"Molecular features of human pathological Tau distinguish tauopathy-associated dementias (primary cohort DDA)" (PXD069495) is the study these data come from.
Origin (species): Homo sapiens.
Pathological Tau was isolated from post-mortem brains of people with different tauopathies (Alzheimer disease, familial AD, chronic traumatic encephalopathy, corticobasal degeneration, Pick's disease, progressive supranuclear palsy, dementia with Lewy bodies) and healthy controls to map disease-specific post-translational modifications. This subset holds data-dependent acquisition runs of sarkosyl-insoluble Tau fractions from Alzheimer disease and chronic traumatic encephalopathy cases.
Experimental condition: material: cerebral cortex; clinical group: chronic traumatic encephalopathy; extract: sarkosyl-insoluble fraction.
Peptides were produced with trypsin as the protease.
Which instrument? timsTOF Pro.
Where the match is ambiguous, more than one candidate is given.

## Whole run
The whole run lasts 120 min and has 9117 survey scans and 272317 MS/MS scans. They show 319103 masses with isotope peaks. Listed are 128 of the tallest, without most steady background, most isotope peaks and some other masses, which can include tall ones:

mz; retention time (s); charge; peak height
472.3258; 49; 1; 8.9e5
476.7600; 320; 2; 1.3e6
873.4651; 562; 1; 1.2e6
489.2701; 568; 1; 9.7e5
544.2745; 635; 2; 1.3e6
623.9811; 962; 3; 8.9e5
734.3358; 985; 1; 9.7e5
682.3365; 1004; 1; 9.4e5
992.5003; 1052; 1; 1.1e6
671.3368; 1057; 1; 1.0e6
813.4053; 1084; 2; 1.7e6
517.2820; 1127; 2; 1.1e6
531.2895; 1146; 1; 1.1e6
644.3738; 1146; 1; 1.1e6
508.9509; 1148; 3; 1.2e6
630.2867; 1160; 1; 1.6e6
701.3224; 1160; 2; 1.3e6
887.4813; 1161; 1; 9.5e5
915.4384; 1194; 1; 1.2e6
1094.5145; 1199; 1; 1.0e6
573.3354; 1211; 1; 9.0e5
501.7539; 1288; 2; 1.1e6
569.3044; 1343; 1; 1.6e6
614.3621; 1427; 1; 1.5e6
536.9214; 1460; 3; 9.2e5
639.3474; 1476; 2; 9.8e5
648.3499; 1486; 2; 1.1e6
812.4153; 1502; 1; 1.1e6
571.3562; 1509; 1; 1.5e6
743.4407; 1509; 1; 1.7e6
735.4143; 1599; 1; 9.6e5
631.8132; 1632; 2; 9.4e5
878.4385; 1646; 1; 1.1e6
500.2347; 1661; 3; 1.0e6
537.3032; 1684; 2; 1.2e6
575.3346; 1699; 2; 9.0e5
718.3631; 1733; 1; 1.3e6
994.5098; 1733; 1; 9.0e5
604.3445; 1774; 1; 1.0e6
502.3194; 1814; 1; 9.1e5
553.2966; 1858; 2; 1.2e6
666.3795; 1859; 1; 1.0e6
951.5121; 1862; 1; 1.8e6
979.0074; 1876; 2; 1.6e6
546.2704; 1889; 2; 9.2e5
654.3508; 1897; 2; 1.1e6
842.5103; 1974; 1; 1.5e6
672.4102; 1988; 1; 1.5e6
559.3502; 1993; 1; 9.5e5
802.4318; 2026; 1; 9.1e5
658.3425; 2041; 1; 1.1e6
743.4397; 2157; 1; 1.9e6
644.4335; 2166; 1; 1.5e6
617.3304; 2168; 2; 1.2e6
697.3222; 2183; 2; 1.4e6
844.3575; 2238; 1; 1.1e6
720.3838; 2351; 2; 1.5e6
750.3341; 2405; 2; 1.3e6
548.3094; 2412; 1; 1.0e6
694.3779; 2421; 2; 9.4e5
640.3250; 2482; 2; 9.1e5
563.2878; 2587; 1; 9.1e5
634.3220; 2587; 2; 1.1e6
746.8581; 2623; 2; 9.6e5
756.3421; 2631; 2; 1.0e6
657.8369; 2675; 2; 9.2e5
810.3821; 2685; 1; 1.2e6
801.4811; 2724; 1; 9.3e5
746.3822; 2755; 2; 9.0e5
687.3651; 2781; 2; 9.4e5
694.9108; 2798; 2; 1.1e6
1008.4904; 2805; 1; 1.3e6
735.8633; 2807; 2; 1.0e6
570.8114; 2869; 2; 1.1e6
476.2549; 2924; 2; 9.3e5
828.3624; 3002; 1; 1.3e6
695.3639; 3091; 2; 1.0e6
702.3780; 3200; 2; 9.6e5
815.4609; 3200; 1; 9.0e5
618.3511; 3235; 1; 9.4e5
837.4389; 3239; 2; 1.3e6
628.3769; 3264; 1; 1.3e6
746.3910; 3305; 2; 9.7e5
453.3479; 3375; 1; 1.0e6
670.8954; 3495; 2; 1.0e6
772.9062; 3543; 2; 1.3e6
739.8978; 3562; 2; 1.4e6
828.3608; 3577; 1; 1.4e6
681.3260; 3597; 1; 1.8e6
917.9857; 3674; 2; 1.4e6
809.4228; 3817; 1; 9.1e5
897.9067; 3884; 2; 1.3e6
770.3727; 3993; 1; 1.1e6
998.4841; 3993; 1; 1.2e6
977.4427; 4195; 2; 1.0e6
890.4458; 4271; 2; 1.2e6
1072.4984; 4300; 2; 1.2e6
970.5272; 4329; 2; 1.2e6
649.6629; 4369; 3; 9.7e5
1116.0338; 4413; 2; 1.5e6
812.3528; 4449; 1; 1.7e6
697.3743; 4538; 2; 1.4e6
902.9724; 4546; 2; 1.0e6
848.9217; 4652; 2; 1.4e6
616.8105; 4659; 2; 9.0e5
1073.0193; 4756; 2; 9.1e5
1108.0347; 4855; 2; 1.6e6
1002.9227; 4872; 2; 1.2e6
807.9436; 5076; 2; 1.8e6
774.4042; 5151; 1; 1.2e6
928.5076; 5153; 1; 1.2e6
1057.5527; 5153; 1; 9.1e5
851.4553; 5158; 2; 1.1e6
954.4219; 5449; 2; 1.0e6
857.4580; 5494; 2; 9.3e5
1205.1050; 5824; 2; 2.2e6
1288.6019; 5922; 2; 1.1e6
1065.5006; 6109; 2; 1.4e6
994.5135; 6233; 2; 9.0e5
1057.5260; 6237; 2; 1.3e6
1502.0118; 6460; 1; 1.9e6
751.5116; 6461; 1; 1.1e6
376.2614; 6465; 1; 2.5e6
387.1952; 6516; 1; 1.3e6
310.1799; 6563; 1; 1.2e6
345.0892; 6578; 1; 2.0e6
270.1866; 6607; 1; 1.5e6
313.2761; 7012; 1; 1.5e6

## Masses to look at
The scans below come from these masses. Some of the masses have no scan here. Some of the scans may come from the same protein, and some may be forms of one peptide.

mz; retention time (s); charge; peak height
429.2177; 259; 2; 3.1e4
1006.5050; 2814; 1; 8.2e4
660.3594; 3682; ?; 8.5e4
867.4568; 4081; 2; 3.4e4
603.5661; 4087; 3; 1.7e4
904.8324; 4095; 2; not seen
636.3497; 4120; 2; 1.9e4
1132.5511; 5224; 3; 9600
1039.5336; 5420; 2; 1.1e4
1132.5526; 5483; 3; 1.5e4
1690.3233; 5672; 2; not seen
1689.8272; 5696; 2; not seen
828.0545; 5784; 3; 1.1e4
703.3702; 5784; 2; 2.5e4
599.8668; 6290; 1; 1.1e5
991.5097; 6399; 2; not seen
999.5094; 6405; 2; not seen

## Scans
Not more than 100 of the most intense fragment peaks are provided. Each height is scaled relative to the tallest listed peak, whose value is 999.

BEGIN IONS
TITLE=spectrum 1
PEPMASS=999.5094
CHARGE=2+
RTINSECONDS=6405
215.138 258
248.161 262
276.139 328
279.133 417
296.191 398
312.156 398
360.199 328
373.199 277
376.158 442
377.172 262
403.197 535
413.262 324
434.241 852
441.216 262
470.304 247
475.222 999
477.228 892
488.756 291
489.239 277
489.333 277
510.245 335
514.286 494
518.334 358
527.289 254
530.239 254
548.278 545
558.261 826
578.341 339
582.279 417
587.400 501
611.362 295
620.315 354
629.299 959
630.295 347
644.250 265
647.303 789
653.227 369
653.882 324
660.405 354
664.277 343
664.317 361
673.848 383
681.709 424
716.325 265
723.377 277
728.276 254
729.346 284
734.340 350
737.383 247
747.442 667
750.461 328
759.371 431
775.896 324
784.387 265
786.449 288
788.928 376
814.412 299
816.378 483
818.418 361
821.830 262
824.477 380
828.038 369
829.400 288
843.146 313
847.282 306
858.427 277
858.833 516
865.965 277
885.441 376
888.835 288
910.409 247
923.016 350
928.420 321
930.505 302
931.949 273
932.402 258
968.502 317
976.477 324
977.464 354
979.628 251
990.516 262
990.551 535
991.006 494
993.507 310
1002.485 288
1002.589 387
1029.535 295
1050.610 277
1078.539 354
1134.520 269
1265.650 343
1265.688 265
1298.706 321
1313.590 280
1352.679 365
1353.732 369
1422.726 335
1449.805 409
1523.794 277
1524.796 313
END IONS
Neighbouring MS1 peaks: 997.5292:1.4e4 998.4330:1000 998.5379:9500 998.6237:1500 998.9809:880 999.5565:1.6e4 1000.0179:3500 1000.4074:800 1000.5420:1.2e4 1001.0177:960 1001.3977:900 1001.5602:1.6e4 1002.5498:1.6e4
Candidates, best first:
1. DLM[Oxidation]VTASSETSISLIWTK, 99%
Source protein: Tenascin-R (TNR, Q92752)
Annotated peaks:
- b4+, 475.222
- b6-H2O+, 629.299
- y3+, 434.241
- b5-H2O+, 558.261
- b6+, 647.303
- y6+, 747.442
- parent-NH3++, 991.006
- b3+, 376.158
- b3-CH4SO+, 312.156
- y16++, 885.441
- y5+, 660.405
- b7+, 734.340
- y13+, 1422.726
- y14+ 13C, 1524.796
- y14+, 1523.794
- b7-H2O+, 716.325
- y2+, 248.161
- parent-H2O++, 990.516
- b9-H2O+, 932.402

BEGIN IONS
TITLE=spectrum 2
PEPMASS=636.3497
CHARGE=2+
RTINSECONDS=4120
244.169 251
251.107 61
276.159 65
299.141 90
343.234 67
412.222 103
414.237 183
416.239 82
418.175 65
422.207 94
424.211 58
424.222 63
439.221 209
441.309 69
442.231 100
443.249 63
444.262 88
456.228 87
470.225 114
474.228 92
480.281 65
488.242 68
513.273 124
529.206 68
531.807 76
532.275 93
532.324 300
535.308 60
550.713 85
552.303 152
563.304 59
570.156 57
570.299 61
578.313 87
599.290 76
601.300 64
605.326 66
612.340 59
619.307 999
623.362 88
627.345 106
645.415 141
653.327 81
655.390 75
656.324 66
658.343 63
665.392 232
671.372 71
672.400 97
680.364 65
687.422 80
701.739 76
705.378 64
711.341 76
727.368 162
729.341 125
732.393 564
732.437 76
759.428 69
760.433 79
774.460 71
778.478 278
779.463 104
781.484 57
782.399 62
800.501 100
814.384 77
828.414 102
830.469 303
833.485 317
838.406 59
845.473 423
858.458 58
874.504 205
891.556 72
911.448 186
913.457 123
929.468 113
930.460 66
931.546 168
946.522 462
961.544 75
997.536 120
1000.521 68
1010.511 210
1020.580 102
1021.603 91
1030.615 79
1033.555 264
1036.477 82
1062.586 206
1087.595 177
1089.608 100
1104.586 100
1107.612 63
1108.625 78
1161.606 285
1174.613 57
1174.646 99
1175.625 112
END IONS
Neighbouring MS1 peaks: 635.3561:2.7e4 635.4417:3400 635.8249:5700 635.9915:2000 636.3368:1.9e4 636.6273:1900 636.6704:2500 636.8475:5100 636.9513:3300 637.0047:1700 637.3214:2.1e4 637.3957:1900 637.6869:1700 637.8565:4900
Candidates, best first:
1. PSSGIASEVTVPK, 99%
Source protein: Tenascin-R (TNR, Q92752)
Annotated peaks:
- y8+, 830.469
- y2+, 244.169
- b11-H2O+, 1010.511
- b10-H2O+, 911.448
- a5+, 414.237
- y11+, 1087.595
- b8+, 729.341
- b6+, 513.273
- b10+, 929.468
- parent-H2O++, 627.345
- b9+, 828.414
- b5+, 442.231
- y12+, 1174.646
- y6+, 672.400
- b8-H2O+, 711.341
- y7+, 759.428
- y3+, 343.234
- b5-H2O+, 424.222
- y11-H2O++, 535.308

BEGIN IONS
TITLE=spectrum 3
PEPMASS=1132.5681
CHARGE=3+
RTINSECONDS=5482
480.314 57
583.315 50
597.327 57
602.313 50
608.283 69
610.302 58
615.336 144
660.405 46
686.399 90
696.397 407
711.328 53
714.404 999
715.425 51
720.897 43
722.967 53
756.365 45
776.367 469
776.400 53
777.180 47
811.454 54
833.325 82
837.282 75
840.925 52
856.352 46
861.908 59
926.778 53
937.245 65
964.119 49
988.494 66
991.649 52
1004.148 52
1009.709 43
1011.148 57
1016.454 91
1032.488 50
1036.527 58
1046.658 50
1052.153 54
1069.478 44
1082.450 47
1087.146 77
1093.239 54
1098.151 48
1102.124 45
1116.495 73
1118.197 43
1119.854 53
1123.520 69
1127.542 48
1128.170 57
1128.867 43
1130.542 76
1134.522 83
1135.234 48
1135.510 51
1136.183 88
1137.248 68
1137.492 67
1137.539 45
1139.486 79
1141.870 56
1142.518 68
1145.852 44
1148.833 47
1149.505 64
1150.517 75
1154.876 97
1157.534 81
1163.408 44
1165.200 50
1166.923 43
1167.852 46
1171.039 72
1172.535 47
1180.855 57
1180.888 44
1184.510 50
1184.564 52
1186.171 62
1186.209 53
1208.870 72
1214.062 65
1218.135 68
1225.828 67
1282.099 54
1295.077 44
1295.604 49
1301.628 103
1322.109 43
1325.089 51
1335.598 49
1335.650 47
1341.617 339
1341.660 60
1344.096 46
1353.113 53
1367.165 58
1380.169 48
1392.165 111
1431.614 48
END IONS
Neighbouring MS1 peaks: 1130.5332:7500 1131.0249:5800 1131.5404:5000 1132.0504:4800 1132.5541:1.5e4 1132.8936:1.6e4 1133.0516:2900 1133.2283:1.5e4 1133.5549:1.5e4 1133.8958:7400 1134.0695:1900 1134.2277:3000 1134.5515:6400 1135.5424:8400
Candidates, best first:
1. ATLTDLVPGTEYGVGISAVMN[Deamidated]SQQSVPATM[Oxidation]NAR, 25%
2. ATLTDLVPGTEYGVGISAVMNSQQSVPATM[Oxidation]NAR selected as M+1, 10%
3. ATLTDLVPGTEYGVGISAVMNSQQ[Deamidated]SVPATM[Oxidation]NAR, 10%
4. ATLTDLVPGTEYGVGISAVMNSQ[Deamidated]QSVPATM[Oxidation]NAR, 10%
5. other, 45%
Source protein: Tenascin-R (TNR, Q92752), if the peptide is right
Annotated peaks, taking the likeliest candidate:
- b7+, 714.404
- y7+, 776.367
- b7-H2O+, 696.397
- y26++, 1341.617
- b6+, 615.336
- y5+, 608.283
- y23++, 1214.062
- b6-H2O+, 597.327
- b8+, 811.454

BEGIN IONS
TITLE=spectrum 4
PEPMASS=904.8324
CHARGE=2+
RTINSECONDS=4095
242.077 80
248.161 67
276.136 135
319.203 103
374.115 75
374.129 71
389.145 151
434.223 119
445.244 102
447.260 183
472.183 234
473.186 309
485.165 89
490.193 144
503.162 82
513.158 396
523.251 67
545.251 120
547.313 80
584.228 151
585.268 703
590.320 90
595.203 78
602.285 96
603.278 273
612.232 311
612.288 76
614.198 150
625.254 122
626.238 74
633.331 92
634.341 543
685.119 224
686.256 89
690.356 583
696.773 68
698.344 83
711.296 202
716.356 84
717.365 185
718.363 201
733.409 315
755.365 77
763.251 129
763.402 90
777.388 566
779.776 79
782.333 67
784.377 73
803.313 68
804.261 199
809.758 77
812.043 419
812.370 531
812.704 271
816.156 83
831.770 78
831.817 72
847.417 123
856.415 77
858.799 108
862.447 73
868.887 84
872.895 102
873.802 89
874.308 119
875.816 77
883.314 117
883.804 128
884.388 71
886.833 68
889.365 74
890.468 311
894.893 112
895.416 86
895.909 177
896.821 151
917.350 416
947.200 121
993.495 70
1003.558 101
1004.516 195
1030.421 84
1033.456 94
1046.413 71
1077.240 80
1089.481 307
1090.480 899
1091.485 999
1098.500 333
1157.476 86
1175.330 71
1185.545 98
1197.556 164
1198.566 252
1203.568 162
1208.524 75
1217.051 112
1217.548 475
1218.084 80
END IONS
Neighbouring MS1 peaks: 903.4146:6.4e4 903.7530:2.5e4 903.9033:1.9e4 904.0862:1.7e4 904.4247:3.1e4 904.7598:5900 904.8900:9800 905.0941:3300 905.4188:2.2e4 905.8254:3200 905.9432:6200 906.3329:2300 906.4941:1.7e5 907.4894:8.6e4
Candidates, best first:
1. DEEEEMMEVSLDATK and an iron(III) ion in place of three protons (+52.911 Da), position not fixed by the fragments, 40%
2. other, 60%
Source protein: Tenascin-R (TNR, Q92752), if the peptide is right
Annotated peaks:
- y6+, 634.341
- y7+, 733.409
- b5+, 685.119
- b7+, 947.200
- y4+, 434.223
- y3+, 319.203
- b6+, 816.156
- b4+, 503.162
- y5+, 547.313
- b3+, 374.115
- y8+, 862.447
- b9+, 1175.330
- y9+, 993.495
- y2+, 248.161

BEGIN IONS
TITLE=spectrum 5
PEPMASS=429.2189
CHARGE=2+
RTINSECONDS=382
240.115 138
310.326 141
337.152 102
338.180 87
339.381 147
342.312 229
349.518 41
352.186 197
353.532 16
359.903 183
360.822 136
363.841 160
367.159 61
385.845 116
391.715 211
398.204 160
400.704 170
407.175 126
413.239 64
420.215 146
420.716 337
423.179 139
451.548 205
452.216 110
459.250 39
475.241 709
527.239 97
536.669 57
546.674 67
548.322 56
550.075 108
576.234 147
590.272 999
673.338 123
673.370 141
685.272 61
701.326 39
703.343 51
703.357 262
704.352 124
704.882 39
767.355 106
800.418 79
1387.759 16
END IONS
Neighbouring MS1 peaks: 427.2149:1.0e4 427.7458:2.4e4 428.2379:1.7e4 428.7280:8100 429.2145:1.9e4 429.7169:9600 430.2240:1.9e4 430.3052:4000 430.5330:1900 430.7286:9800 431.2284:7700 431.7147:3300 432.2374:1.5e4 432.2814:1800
Candidates, best first:
1. GPIDHYR, 98%
Source protein: Tenascin-R (TNR, Q92752)
Annotated peaks:
- y4+, 590.272
- y3+, 475.241
- y5+, 703.357
- y5++, 352.186
- y6++, 400.704
- parent-H2O++, 420.215
- y2+, 338.180
- y6+, 800.418

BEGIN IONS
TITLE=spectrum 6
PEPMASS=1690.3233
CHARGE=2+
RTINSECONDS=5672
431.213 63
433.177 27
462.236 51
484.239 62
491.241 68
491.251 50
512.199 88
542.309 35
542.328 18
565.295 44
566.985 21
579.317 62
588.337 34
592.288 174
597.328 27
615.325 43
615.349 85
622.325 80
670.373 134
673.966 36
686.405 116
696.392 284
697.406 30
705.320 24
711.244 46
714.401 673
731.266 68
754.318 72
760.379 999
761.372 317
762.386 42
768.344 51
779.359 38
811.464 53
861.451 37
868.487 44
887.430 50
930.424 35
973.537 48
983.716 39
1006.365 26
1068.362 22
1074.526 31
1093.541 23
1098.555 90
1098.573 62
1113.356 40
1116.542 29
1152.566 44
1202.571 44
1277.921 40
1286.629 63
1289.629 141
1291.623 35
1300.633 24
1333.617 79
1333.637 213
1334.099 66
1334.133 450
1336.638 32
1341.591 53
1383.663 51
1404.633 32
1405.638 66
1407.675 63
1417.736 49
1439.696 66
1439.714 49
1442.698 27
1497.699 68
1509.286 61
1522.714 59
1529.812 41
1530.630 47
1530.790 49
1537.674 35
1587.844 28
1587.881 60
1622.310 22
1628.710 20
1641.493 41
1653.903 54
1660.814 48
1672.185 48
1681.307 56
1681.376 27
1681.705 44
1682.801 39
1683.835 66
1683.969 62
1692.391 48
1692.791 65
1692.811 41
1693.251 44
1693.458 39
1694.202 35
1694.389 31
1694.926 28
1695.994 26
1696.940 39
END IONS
Candidates, best first:
1. ATLTDLVPGTEYGVGISAVMN[Deamidated]SQQSVPATMNAR, 85%
2. other, 15%
Source protein: Tenascin-R (TNR, Q92752)
Annotated peaks:
- y7+, 760.379
- b7+, 714.401
- y26++ 13C, 1334.133
- b7-H2O+, 696.392
- y26++, 1333.637
- y5+, 592.288
- y12+, 1289.629
- a7+, 686.405
- y4+, 491.241
- internal TLTD, 431.213
- b5-H2O+, 484.239
- b11+, 1098.573
- parent-H2O++, 1681.307
- b8+, 811.464
- b14+, 1417.736
- y28++, 1439.714
- b9+, 868.487
- y11+, 1202.571
- b6+, 615.325
- y13+, 1404.633
- y10+, 1074.526
- b16+, 1587.844
- internal VMN[Deamidated]S, 433.177
- b6-H2O+, 597.328
- b13-H2O+, 1300.633

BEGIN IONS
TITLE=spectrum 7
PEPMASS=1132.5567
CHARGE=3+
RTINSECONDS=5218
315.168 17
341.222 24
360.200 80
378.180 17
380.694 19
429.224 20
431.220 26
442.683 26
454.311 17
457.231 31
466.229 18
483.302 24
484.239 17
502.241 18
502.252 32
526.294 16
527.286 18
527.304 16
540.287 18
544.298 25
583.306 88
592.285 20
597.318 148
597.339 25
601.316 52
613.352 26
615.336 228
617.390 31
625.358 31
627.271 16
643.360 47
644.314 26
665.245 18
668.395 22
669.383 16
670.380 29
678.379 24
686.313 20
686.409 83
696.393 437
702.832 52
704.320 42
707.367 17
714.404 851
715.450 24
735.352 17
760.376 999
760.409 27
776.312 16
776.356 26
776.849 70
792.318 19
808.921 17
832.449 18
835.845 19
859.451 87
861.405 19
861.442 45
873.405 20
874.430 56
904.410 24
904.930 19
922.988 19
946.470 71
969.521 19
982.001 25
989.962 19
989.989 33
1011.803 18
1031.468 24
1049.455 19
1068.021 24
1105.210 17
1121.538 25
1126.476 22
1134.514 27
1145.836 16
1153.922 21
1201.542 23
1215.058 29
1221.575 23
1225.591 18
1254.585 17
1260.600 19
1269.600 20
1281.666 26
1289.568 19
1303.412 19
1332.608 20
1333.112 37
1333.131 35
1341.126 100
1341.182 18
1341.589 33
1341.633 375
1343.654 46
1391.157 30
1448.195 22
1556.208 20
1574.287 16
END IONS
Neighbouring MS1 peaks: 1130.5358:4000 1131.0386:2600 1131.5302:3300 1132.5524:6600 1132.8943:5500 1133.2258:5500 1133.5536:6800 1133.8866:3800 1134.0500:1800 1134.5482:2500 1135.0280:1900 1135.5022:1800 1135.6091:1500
Compared with scan 6, this peptide measures about 16.02 Da heavier. The peaks in common include scan 6's b6+, b7+, y5+ and y7+. Shifted by that mass, divided by the ion's charge: that scan's y26++ to 1341.633.
Candidates, best first:
1. ATLTDLVPGTEYGVGISAVM[Oxidation]N[Deamidated]SQQSVPATMNAR, 55%
2. ATLTDLVPGTEYGVGISAVM[Oxidation]NSQQ[Deamidated]SVPATMNAR, 20%
3. ATLTDLVPGTEYGVGISAVM[Oxidation]NSQ[Deamidated]QSVPATMNAR, 15%
The site of the modification is ambiguous.
Source protein: Tenascin-R (TNR, Q92752)
Annotated peaks, taking the likeliest candidate:
- y7+, 760.376
- b7+, 714.404
- b7-H2O+, 696.393
- y26++, 1341.633
- b6+, 615.336
- b6-H2O+, 597.318
- y8+, 859.451
- a7+, 686.409
- y3+, 360.200
- y9+, 946.470
- y13++, 702.832
- y26-NH3++, 1333.112
- b5+, 502.252
- y27++, 1391.157
- y14++, 776.356
- y21++, 1068.021
- y5+, 592.285
- y26-H2O++, 1332.608
- y7++, 380.694
- y19++, 989.962
- y16++, 861.405
- y17++, 904.930
- b10+, 969.521
- b5-H2O+, 484.239
- internal QSV, 315.168

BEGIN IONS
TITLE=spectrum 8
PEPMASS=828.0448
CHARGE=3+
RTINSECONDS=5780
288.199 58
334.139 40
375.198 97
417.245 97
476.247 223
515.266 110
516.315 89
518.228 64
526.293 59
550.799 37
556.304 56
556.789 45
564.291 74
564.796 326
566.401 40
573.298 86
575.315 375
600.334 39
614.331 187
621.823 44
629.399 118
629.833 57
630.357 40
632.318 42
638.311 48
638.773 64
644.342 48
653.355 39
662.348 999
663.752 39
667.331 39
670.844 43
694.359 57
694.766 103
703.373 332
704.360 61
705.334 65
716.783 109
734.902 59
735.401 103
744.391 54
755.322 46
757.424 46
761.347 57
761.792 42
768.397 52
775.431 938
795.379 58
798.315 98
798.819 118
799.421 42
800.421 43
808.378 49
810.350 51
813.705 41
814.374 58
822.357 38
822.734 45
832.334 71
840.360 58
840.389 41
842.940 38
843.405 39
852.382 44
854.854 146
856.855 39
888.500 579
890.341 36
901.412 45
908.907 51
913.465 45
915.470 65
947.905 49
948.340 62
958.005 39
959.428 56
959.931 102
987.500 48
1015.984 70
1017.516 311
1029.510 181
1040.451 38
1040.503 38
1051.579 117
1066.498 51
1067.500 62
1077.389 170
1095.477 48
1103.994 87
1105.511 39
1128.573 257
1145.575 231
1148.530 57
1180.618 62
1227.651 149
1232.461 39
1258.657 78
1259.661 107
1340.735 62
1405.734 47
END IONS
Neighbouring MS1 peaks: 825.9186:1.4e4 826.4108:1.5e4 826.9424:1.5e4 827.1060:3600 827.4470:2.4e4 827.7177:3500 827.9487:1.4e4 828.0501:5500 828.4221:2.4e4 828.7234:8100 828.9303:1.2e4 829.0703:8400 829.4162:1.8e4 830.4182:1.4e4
Candidates, best first:
1. TSYTLTDLEPGAEYIISVTAER + an iron(III) ion in place of three protons (+52.911 Da) (site open), 40%
2. other, 60%
Source protein: Tenascin-R (TNR, Q92752), if the peptide is right
Annotated peaks:
- y6+, 662.348
- y7+, 775.431
- y5+, 575.315
- y13++, 703.373
- y4+, 476.247
- b9+, 1077.389
- y9+, 1051.579
- y3+, 375.198
- internal PGAEY, 518.228
- y10+, 1180.618
- y9++, 526.293
- y13-H2O++, 694.359
- y6-H2O+, 644.342
- y13+, 1405.734
- y7-H2O+, 757.424
- b3-H2O+, 334.139
- b6+, 667.331

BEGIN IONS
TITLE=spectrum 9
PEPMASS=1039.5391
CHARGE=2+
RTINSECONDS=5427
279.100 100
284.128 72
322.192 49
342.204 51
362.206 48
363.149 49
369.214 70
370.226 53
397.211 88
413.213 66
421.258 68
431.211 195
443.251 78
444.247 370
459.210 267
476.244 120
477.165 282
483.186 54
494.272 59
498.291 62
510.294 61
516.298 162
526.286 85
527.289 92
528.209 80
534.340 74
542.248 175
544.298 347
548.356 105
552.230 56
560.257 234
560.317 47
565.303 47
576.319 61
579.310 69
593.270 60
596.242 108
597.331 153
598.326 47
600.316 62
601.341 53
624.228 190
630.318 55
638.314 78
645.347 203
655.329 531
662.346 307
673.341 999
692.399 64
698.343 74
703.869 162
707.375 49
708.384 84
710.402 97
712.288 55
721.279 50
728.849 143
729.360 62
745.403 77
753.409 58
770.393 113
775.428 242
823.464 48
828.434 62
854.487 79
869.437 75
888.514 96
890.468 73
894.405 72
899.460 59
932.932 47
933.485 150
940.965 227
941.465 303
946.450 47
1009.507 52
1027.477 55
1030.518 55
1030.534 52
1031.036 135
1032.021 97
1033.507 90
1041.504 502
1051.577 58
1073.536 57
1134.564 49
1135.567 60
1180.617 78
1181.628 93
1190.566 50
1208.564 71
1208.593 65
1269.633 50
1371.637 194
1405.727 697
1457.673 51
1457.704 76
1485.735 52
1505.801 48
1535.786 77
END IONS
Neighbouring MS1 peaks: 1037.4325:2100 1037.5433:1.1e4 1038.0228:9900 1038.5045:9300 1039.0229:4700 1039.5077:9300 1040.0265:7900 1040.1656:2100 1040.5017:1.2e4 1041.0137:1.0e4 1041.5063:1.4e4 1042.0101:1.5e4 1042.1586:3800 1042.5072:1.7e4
Candidates, best first:
1. TLTDLEPGAEYIISVTAER, 99%
Source protein: Tenascin-R (TNR, Q92752)
Annotated peaks:
- b6+, 673.341
- y13+, 1405.727
- b6-H2O+, 655.329
- b5+, 544.298
- y6+, 662.346
- internal TDLE, 459.210
- y7+, 775.428
- a6+, 645.347
- b4+, 431.211
- a5+, 516.298
- parent-NH3++, 1031.036
- y4+, 476.244
- b7+, 770.393
- y8+, 888.514
- y10+ 13C, 1181.628
- y9++, 526.286
- y10+, 1180.617
- internal LTDL, 443.251
- y9+, 1051.577
- b10+, 1027.477
- parent-H2O++, 1030.534
- b14-H2O+, 1485.735
- b11+, 1190.566

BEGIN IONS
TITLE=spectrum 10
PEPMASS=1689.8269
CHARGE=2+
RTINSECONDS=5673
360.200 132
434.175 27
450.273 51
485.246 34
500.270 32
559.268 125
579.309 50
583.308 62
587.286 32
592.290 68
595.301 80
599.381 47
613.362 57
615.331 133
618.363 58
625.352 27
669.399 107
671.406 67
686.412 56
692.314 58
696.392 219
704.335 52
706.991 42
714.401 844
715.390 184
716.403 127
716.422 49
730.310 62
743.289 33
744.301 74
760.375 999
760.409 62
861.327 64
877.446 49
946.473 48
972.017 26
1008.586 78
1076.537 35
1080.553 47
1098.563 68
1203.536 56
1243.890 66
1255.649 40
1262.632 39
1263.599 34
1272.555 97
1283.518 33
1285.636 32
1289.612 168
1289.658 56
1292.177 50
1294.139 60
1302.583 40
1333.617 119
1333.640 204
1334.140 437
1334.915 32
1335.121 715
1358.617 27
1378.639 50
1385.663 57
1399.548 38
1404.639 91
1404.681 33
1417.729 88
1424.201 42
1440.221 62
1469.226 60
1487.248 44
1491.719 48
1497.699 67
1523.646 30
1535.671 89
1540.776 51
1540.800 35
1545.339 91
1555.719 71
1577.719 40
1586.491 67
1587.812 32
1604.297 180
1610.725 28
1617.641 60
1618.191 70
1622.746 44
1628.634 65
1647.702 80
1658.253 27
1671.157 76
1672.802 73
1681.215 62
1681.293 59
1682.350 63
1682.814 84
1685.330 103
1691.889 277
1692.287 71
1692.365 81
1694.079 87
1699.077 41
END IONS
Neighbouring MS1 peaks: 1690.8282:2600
Against scan 6, the neutral mass is about 0.99 Da lighter. The peaks in common include scan 6's b6+, b7+, b11+, b14+, b16+, y5+, y7+ and y12+.
Candidates, best first:
1. ATLTDLVPGTEYGVGISAVMNSQQSVPATMNAR, 90%
Source protein: Tenascin-R (TNR, Q92752)
Annotated peaks:
- y7+, 760.375
- b7+, 714.401
- b7-H2O+, 696.392
- y12+, 1289.612
- b6+, 615.331
- y3+, 360.200
- b14+, 1417.729
- y5+, 592.290
- b11+, 1098.563
- parent-NH3++, 1681.293
- y13-H2O+, 1385.663
- y9+, 946.473
- b11-H2O+, 1080.553
- b16+, 1587.812

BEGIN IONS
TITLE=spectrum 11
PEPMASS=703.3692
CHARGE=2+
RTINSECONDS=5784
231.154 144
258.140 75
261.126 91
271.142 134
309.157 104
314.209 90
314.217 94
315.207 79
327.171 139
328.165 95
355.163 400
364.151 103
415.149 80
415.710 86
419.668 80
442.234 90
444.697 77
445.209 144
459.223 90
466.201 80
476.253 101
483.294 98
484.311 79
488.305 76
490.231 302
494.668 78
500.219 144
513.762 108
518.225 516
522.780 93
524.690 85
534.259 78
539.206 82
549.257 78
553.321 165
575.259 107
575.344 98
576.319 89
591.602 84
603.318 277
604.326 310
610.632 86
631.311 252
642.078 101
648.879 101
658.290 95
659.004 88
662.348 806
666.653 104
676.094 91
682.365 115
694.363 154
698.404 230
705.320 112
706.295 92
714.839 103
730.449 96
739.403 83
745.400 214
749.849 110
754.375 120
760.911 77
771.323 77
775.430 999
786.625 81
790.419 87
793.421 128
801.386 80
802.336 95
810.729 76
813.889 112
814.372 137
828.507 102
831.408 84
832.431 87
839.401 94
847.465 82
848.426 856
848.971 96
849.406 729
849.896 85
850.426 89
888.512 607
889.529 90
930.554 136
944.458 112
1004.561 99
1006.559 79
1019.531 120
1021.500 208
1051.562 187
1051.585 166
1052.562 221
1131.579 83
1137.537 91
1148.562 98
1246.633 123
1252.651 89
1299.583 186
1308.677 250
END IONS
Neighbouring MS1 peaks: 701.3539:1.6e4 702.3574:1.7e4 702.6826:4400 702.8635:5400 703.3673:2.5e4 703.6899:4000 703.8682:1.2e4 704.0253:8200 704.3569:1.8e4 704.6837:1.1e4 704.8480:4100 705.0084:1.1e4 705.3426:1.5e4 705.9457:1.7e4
Against scan 9, the neutral mass is about 672.34 Da lighter. The peaks in common include that scan's y4+, y6+, y7+, y8+ and y9+. Shifted by that mass: that scan's b11+ to 518.225 (b5+ here).
Candidates, best first:
1. PGAEYIISVTAER, 99%
Source protein: Tenascin-R (TNR, Q92752)
Annotated peaks:
- y7+, 775.430
- y6+, 662.348
- y8+, 888.512
- b5+, 518.225
- b4+, 355.163
- a5+, 490.231
- a6+, 603.318
- b6+, 631.311
- y12+, 1308.677
- y9+, 1051.585
- parent-H2O++, 694.363
- b5-H2O+, 500.219
- internal AEY, 364.151
- y4+, 476.253
- internal IIS, 314.209
- y4-NH3+, 459.223

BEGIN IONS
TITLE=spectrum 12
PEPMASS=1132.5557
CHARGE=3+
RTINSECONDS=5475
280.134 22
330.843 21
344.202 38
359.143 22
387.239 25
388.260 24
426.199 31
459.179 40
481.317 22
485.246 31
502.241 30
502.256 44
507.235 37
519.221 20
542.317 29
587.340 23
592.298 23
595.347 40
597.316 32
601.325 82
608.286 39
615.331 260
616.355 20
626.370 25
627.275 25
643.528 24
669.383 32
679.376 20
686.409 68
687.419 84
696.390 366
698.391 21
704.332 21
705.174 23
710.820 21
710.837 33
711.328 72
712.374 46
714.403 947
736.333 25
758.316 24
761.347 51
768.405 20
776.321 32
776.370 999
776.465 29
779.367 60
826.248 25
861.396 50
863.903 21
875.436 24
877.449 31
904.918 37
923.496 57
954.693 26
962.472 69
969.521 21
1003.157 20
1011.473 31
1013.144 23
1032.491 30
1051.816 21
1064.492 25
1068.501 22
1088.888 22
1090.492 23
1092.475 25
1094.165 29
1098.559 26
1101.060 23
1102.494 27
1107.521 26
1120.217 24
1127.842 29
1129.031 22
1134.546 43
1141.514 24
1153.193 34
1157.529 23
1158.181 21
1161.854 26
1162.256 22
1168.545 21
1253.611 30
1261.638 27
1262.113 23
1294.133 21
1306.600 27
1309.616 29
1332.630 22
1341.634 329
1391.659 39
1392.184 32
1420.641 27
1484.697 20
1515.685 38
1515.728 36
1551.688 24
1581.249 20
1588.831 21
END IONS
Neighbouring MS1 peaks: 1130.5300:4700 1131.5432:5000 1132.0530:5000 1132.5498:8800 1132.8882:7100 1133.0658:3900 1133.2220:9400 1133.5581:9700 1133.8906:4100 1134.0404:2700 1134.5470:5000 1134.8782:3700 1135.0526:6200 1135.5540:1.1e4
Candidates, best first:
1. ATLTDLVPGTEYGVGISAVMNSQQ[Deamidated]SVPATM[Oxidation]NAR, 45%
2. ATLTDLVPGTEYGVGISAVMNSQ[Deamidated]QSVPATM[Oxidation]NAR, 40%
3. ATLTDLVPGTEYGVGISAVMN[Deamidated]SQQSVPATM[Oxidation]NAR, 10%
The site of the modification is ambiguous.
Source protein: Tenascin-R (TNR, Q92752)
Annotated peaks, taking the likeliest candidate:
- y7+, 776.370
- b7+, 714.403
- b7-H2O+, 696.390
- y26++, 1341.634
- b6+, 615.331
- y9+, 962.472
- a7+, 686.409
- y16++, 861.396
- y7-CH4SO+, 712.374
- b5+, 502.256
- internal NSQQ[Deamidated], 459.179
- y5+, 608.286
- y4+, 507.235
- y17++, 904.918
- b6-H2O+, 597.316
- y13+, 1420.641
- y12+, 1306.600
- b12+, 1261.638
- b11+, 1098.559
- y8+, 875.436
- y14+, 1551.688
- a6+, 587.340
- y26-H2O++, 1332.630
- b10+, 969.521
- y13++, 710.820

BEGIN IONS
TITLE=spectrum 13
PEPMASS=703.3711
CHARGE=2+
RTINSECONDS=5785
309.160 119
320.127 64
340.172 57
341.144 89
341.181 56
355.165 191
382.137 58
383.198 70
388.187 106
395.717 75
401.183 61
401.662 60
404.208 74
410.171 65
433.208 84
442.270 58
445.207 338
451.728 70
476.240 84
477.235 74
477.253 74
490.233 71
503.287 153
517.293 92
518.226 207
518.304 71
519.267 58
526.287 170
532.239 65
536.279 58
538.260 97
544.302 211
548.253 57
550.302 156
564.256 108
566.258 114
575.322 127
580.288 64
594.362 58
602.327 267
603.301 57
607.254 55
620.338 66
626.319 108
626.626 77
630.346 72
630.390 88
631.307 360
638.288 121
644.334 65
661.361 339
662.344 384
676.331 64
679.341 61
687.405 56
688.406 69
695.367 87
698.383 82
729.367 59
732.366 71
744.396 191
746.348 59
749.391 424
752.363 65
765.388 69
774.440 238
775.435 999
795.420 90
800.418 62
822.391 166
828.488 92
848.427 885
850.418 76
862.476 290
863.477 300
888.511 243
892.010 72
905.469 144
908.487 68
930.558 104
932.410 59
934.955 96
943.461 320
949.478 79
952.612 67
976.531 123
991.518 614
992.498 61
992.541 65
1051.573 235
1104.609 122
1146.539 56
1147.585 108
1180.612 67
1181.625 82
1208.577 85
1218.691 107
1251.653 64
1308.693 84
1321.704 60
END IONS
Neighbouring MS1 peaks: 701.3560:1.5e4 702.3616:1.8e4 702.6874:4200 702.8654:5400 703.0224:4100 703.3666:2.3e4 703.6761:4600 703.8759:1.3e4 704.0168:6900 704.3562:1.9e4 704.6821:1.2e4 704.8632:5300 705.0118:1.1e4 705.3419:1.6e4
Same precursor as scan 11 and at about the same time. Shared peaks include scan 11's b5+, b6+, y4+, y6+, y7+, y8+, y9+ and y12+.
Candidates, best first:
1. PGAEYIISVTAER, 99%
Source protein: Tenascin-R (TNR, Q92752)
Annotated peaks:
- y7+, 775.435
- y6+, 662.344
- b6+, 631.307
- y8+, 888.511
- y9+, 1051.573
- b5+, 518.226
- b4+, 355.165
- b7+, 744.396
- y9++, 526.287
- y5+, 575.322
- y9-H2O++, 517.293
- y12+, 1308.693
- y4+, 476.240
- y10+ 13C, 1181.625
- internal AEYI, 477.235
- y10+, 1180.612
- y6-H2O+, 644.334
- y11+, 1251.653

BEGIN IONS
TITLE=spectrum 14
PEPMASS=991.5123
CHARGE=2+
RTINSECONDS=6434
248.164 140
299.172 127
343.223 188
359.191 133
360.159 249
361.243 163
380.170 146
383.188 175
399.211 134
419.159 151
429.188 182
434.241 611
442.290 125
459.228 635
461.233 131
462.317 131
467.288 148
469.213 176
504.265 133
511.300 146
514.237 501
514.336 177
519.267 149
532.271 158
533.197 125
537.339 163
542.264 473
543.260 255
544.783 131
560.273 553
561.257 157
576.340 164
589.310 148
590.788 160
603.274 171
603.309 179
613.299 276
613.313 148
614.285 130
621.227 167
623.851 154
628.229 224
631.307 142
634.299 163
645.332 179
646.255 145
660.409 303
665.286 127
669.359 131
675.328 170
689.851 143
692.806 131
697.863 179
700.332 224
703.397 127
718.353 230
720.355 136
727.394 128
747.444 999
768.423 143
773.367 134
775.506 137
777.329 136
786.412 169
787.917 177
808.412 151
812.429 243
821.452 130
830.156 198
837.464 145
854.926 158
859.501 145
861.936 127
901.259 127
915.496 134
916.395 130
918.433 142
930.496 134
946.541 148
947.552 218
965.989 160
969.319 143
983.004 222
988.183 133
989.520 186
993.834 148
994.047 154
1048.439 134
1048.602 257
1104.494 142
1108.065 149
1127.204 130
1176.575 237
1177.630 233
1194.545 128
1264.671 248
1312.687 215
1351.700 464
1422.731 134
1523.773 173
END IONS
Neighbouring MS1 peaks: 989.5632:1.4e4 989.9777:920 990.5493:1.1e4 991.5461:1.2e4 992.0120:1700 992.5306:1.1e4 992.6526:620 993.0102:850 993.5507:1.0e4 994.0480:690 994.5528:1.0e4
Compared with scan 1, the neutral mass is about 15.99 Da lighter. Recurring here: scan 1's y2+, y3+, y5+, y6+, y13+ and y14+. Shifted by that mass: scan 1's b3+ to 360.159, b4+ to 459.228, b6+ to 631.307, b7+ to 718.353.
Candidates, best first:
1. DLMVTASSETSISLIWTK, 99%
Source protein: Tenascin-R (TNR, Q92752)
Annotated peaks:
- y6+, 747.444
- b4+, 459.228
- y3+, 434.241
- b5+, 560.273
- b5-H2O+, 542.264
- y12+, 1351.700
- y5+, 660.409
- b6-H2O+, 613.299
- y9+, 1048.602
- b3+, 360.159
- y11+, 1264.671
- y10+, 1177.630
- b7+, 718.353
- b7-H2O+, 700.332
- parent-NH3++, 983.004
- y8+, 947.552
- y14+, 1523.773
- b6+, 631.307
- b11-H2O+, 1104.494
- y2+, 248.164
- y13+, 1422.731
- internal VTAS, 359.191
- b9-H2O+, 916.395

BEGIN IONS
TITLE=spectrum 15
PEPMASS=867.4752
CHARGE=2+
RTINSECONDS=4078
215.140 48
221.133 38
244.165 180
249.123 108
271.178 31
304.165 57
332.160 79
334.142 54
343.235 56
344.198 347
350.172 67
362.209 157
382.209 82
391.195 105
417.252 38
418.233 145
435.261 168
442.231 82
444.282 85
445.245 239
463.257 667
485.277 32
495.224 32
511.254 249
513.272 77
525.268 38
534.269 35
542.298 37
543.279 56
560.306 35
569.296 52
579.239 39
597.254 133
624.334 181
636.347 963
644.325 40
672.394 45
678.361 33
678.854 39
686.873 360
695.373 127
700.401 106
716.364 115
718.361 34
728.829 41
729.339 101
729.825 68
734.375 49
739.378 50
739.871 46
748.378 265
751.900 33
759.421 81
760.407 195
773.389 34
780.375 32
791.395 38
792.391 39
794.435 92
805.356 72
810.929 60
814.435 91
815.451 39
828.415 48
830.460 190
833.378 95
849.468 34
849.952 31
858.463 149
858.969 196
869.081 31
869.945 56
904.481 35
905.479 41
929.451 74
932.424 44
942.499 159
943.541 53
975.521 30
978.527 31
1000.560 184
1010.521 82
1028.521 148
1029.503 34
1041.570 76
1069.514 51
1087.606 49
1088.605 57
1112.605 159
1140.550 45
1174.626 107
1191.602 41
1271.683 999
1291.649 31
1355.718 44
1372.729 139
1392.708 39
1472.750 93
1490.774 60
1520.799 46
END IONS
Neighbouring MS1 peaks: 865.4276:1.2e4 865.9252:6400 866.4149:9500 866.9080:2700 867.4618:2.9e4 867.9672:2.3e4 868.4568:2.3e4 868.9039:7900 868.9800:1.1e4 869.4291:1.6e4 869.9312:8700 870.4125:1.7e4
Relative to scan 2, this peptide measures about 462.25 Da heavier. Recurring here: that scan's y2+, y3+, y6+, y7+, y8+, y11+ and y12+. Shifted by that mass: scan 2's b5+ to 904.481 (b9+ here), b6+ to 975.521 (b10+ here), b8+ to 1191.602 (b12+ here).
Candidates, best first:
1. ITFTPSSGIASEVTVPK, 99%
Source protein: Tenascin-R (TNR, Q92752)
Annotated peaks:
- y13+, 1271.683
- y13++, 636.347
- b4+, 463.257
- y14++, 686.873
- b3-H2O+, 344.198
- b4-H2O+, 445.245
- parent-NH3++, 858.969
- y15++, 760.407
- y8+, 830.460
- y10+, 1000.560
- y2+, 244.165
- a4+, 435.261
- b3+, 362.209
- parent-H2O++, 858.463
- y14+, 1372.729
- b7-H2O+, 716.364
- internal TF, 249.123
- y12+, 1174.626
- b15-H2O+, 1472.750
- y4+, 444.282
- internal PSSGI, 442.231
- y7+, 759.421
- internal TFT-H2O, 332.160
- internal TFT, 350.172
- b15+, 1490.774
- y16++, 810.929
- y11+ 13C, 1088.605
- y3+, 343.235
- y9+, 943.541
- b7+, 734.375
- y11+, 1087.606
- b2+, 215.140
- y6+, 672.394
- y14-NH3+, 1355.718
- b12+, 1191.602
- b8+, 791.395
- b5-H2O+, 542.298
- b9+, 904.481
- b5+, 560.306
- b8-H2O+, 773.389
- y15-NH3++, 751.900
- y14-NH3++, 678.361
- b10+, 975.521

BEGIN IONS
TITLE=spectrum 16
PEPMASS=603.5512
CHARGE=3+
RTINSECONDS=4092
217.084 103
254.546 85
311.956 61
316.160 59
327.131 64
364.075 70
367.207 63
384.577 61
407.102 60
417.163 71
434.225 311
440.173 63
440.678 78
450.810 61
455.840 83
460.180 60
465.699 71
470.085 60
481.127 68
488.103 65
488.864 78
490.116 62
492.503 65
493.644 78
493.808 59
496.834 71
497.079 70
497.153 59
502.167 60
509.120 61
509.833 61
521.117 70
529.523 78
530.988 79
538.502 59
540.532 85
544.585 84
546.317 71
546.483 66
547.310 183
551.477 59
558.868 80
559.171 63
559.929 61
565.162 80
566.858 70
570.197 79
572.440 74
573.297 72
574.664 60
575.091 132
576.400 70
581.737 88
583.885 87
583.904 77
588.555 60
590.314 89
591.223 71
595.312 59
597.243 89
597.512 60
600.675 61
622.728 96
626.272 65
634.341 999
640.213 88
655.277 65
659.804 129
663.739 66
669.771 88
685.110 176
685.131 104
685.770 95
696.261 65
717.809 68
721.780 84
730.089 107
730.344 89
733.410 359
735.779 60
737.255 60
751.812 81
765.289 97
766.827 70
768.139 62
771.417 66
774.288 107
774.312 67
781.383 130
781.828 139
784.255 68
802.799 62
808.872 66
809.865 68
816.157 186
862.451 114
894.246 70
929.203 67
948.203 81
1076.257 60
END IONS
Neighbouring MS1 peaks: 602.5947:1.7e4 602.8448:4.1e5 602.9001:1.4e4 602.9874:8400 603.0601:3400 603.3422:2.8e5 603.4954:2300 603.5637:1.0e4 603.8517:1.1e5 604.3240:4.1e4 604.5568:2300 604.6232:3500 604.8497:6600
Candidates, best first:
1. DEEEEMMEVSLDATK with an iron(III) ion in place of three protons (+52.911 Da); the site is not settled, 90%
Source protein: Tenascin-R (TNR, Q92752)
Annotated peaks:
- y6+, 634.341
- y7+, 733.410
- y4+, 434.225
- b6+, 816.157
- y5+, 547.310
- b5+, 685.110
- y8+, 862.451
- a2+, 217.084
- y7++, 367.207

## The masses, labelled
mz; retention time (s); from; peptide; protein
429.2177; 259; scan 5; GPIDHYR; TNR
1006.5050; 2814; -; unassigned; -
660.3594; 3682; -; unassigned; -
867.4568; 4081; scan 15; ITFTPSSGIASEVTVPK; TNR
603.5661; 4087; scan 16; DEEEEMMEVSLDATK plus an iron(III) ion in place of three protons (+52.911 Da), site not determined; TNR
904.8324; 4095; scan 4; DEEEEMMEVSLDATK, carrying an iron(III) ion in place of three protons (+52.911 Da) at an undetermined site (only a guess); TNR, if the peptide is right
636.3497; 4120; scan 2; PSSGIASEVTVPK; TNR
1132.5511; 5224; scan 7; ATLTDLVPGTEYGVGISAVM[Oxidation]N[Deamidated]SQQSVPATMNAR (site uncertain); TNR
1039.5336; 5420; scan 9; TLTDLEPGAEYIISVTAER; TNR
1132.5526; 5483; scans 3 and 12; ATLTDLVPGTEYGVGISAVMNSQQ[Deamidated]SVPATM[Oxidation]NAR (site uncertain); TNR
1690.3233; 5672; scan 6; ATLTDLVPGTEYGVGISAVMN[Deamidated]SQQSVPATMNAR; TNR
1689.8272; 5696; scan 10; ATLTDLVPGTEYGVGISAVMNSQQSVPATMNAR; TNR
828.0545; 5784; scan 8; TSYTLTDLEPGAEYIISVTAER, carrying an iron(III) ion in place of three protons (+52.911 Da) at an undetermined site (only a guess); TNR, if the peptide is right
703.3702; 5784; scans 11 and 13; PGAEYIISVTAER; TNR
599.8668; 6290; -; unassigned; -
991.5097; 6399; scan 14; DLMVTASSETSISLIWTK; TNR
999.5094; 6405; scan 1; DLM[Oxidation]VTASSETSISLIWTK; TNR

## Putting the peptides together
- Scans 1, 2, 5, 6, 7, 9, 10, 11, 12, 13, 14, 15 and 16: 8 peptides of Tenascin-R (TNR, Q92752). These scans cover residues 651-683, 691-708, 711-734, 740-758 and 812-826 of its 1358 residues. Scans 3, 4 and 8 may belong here too.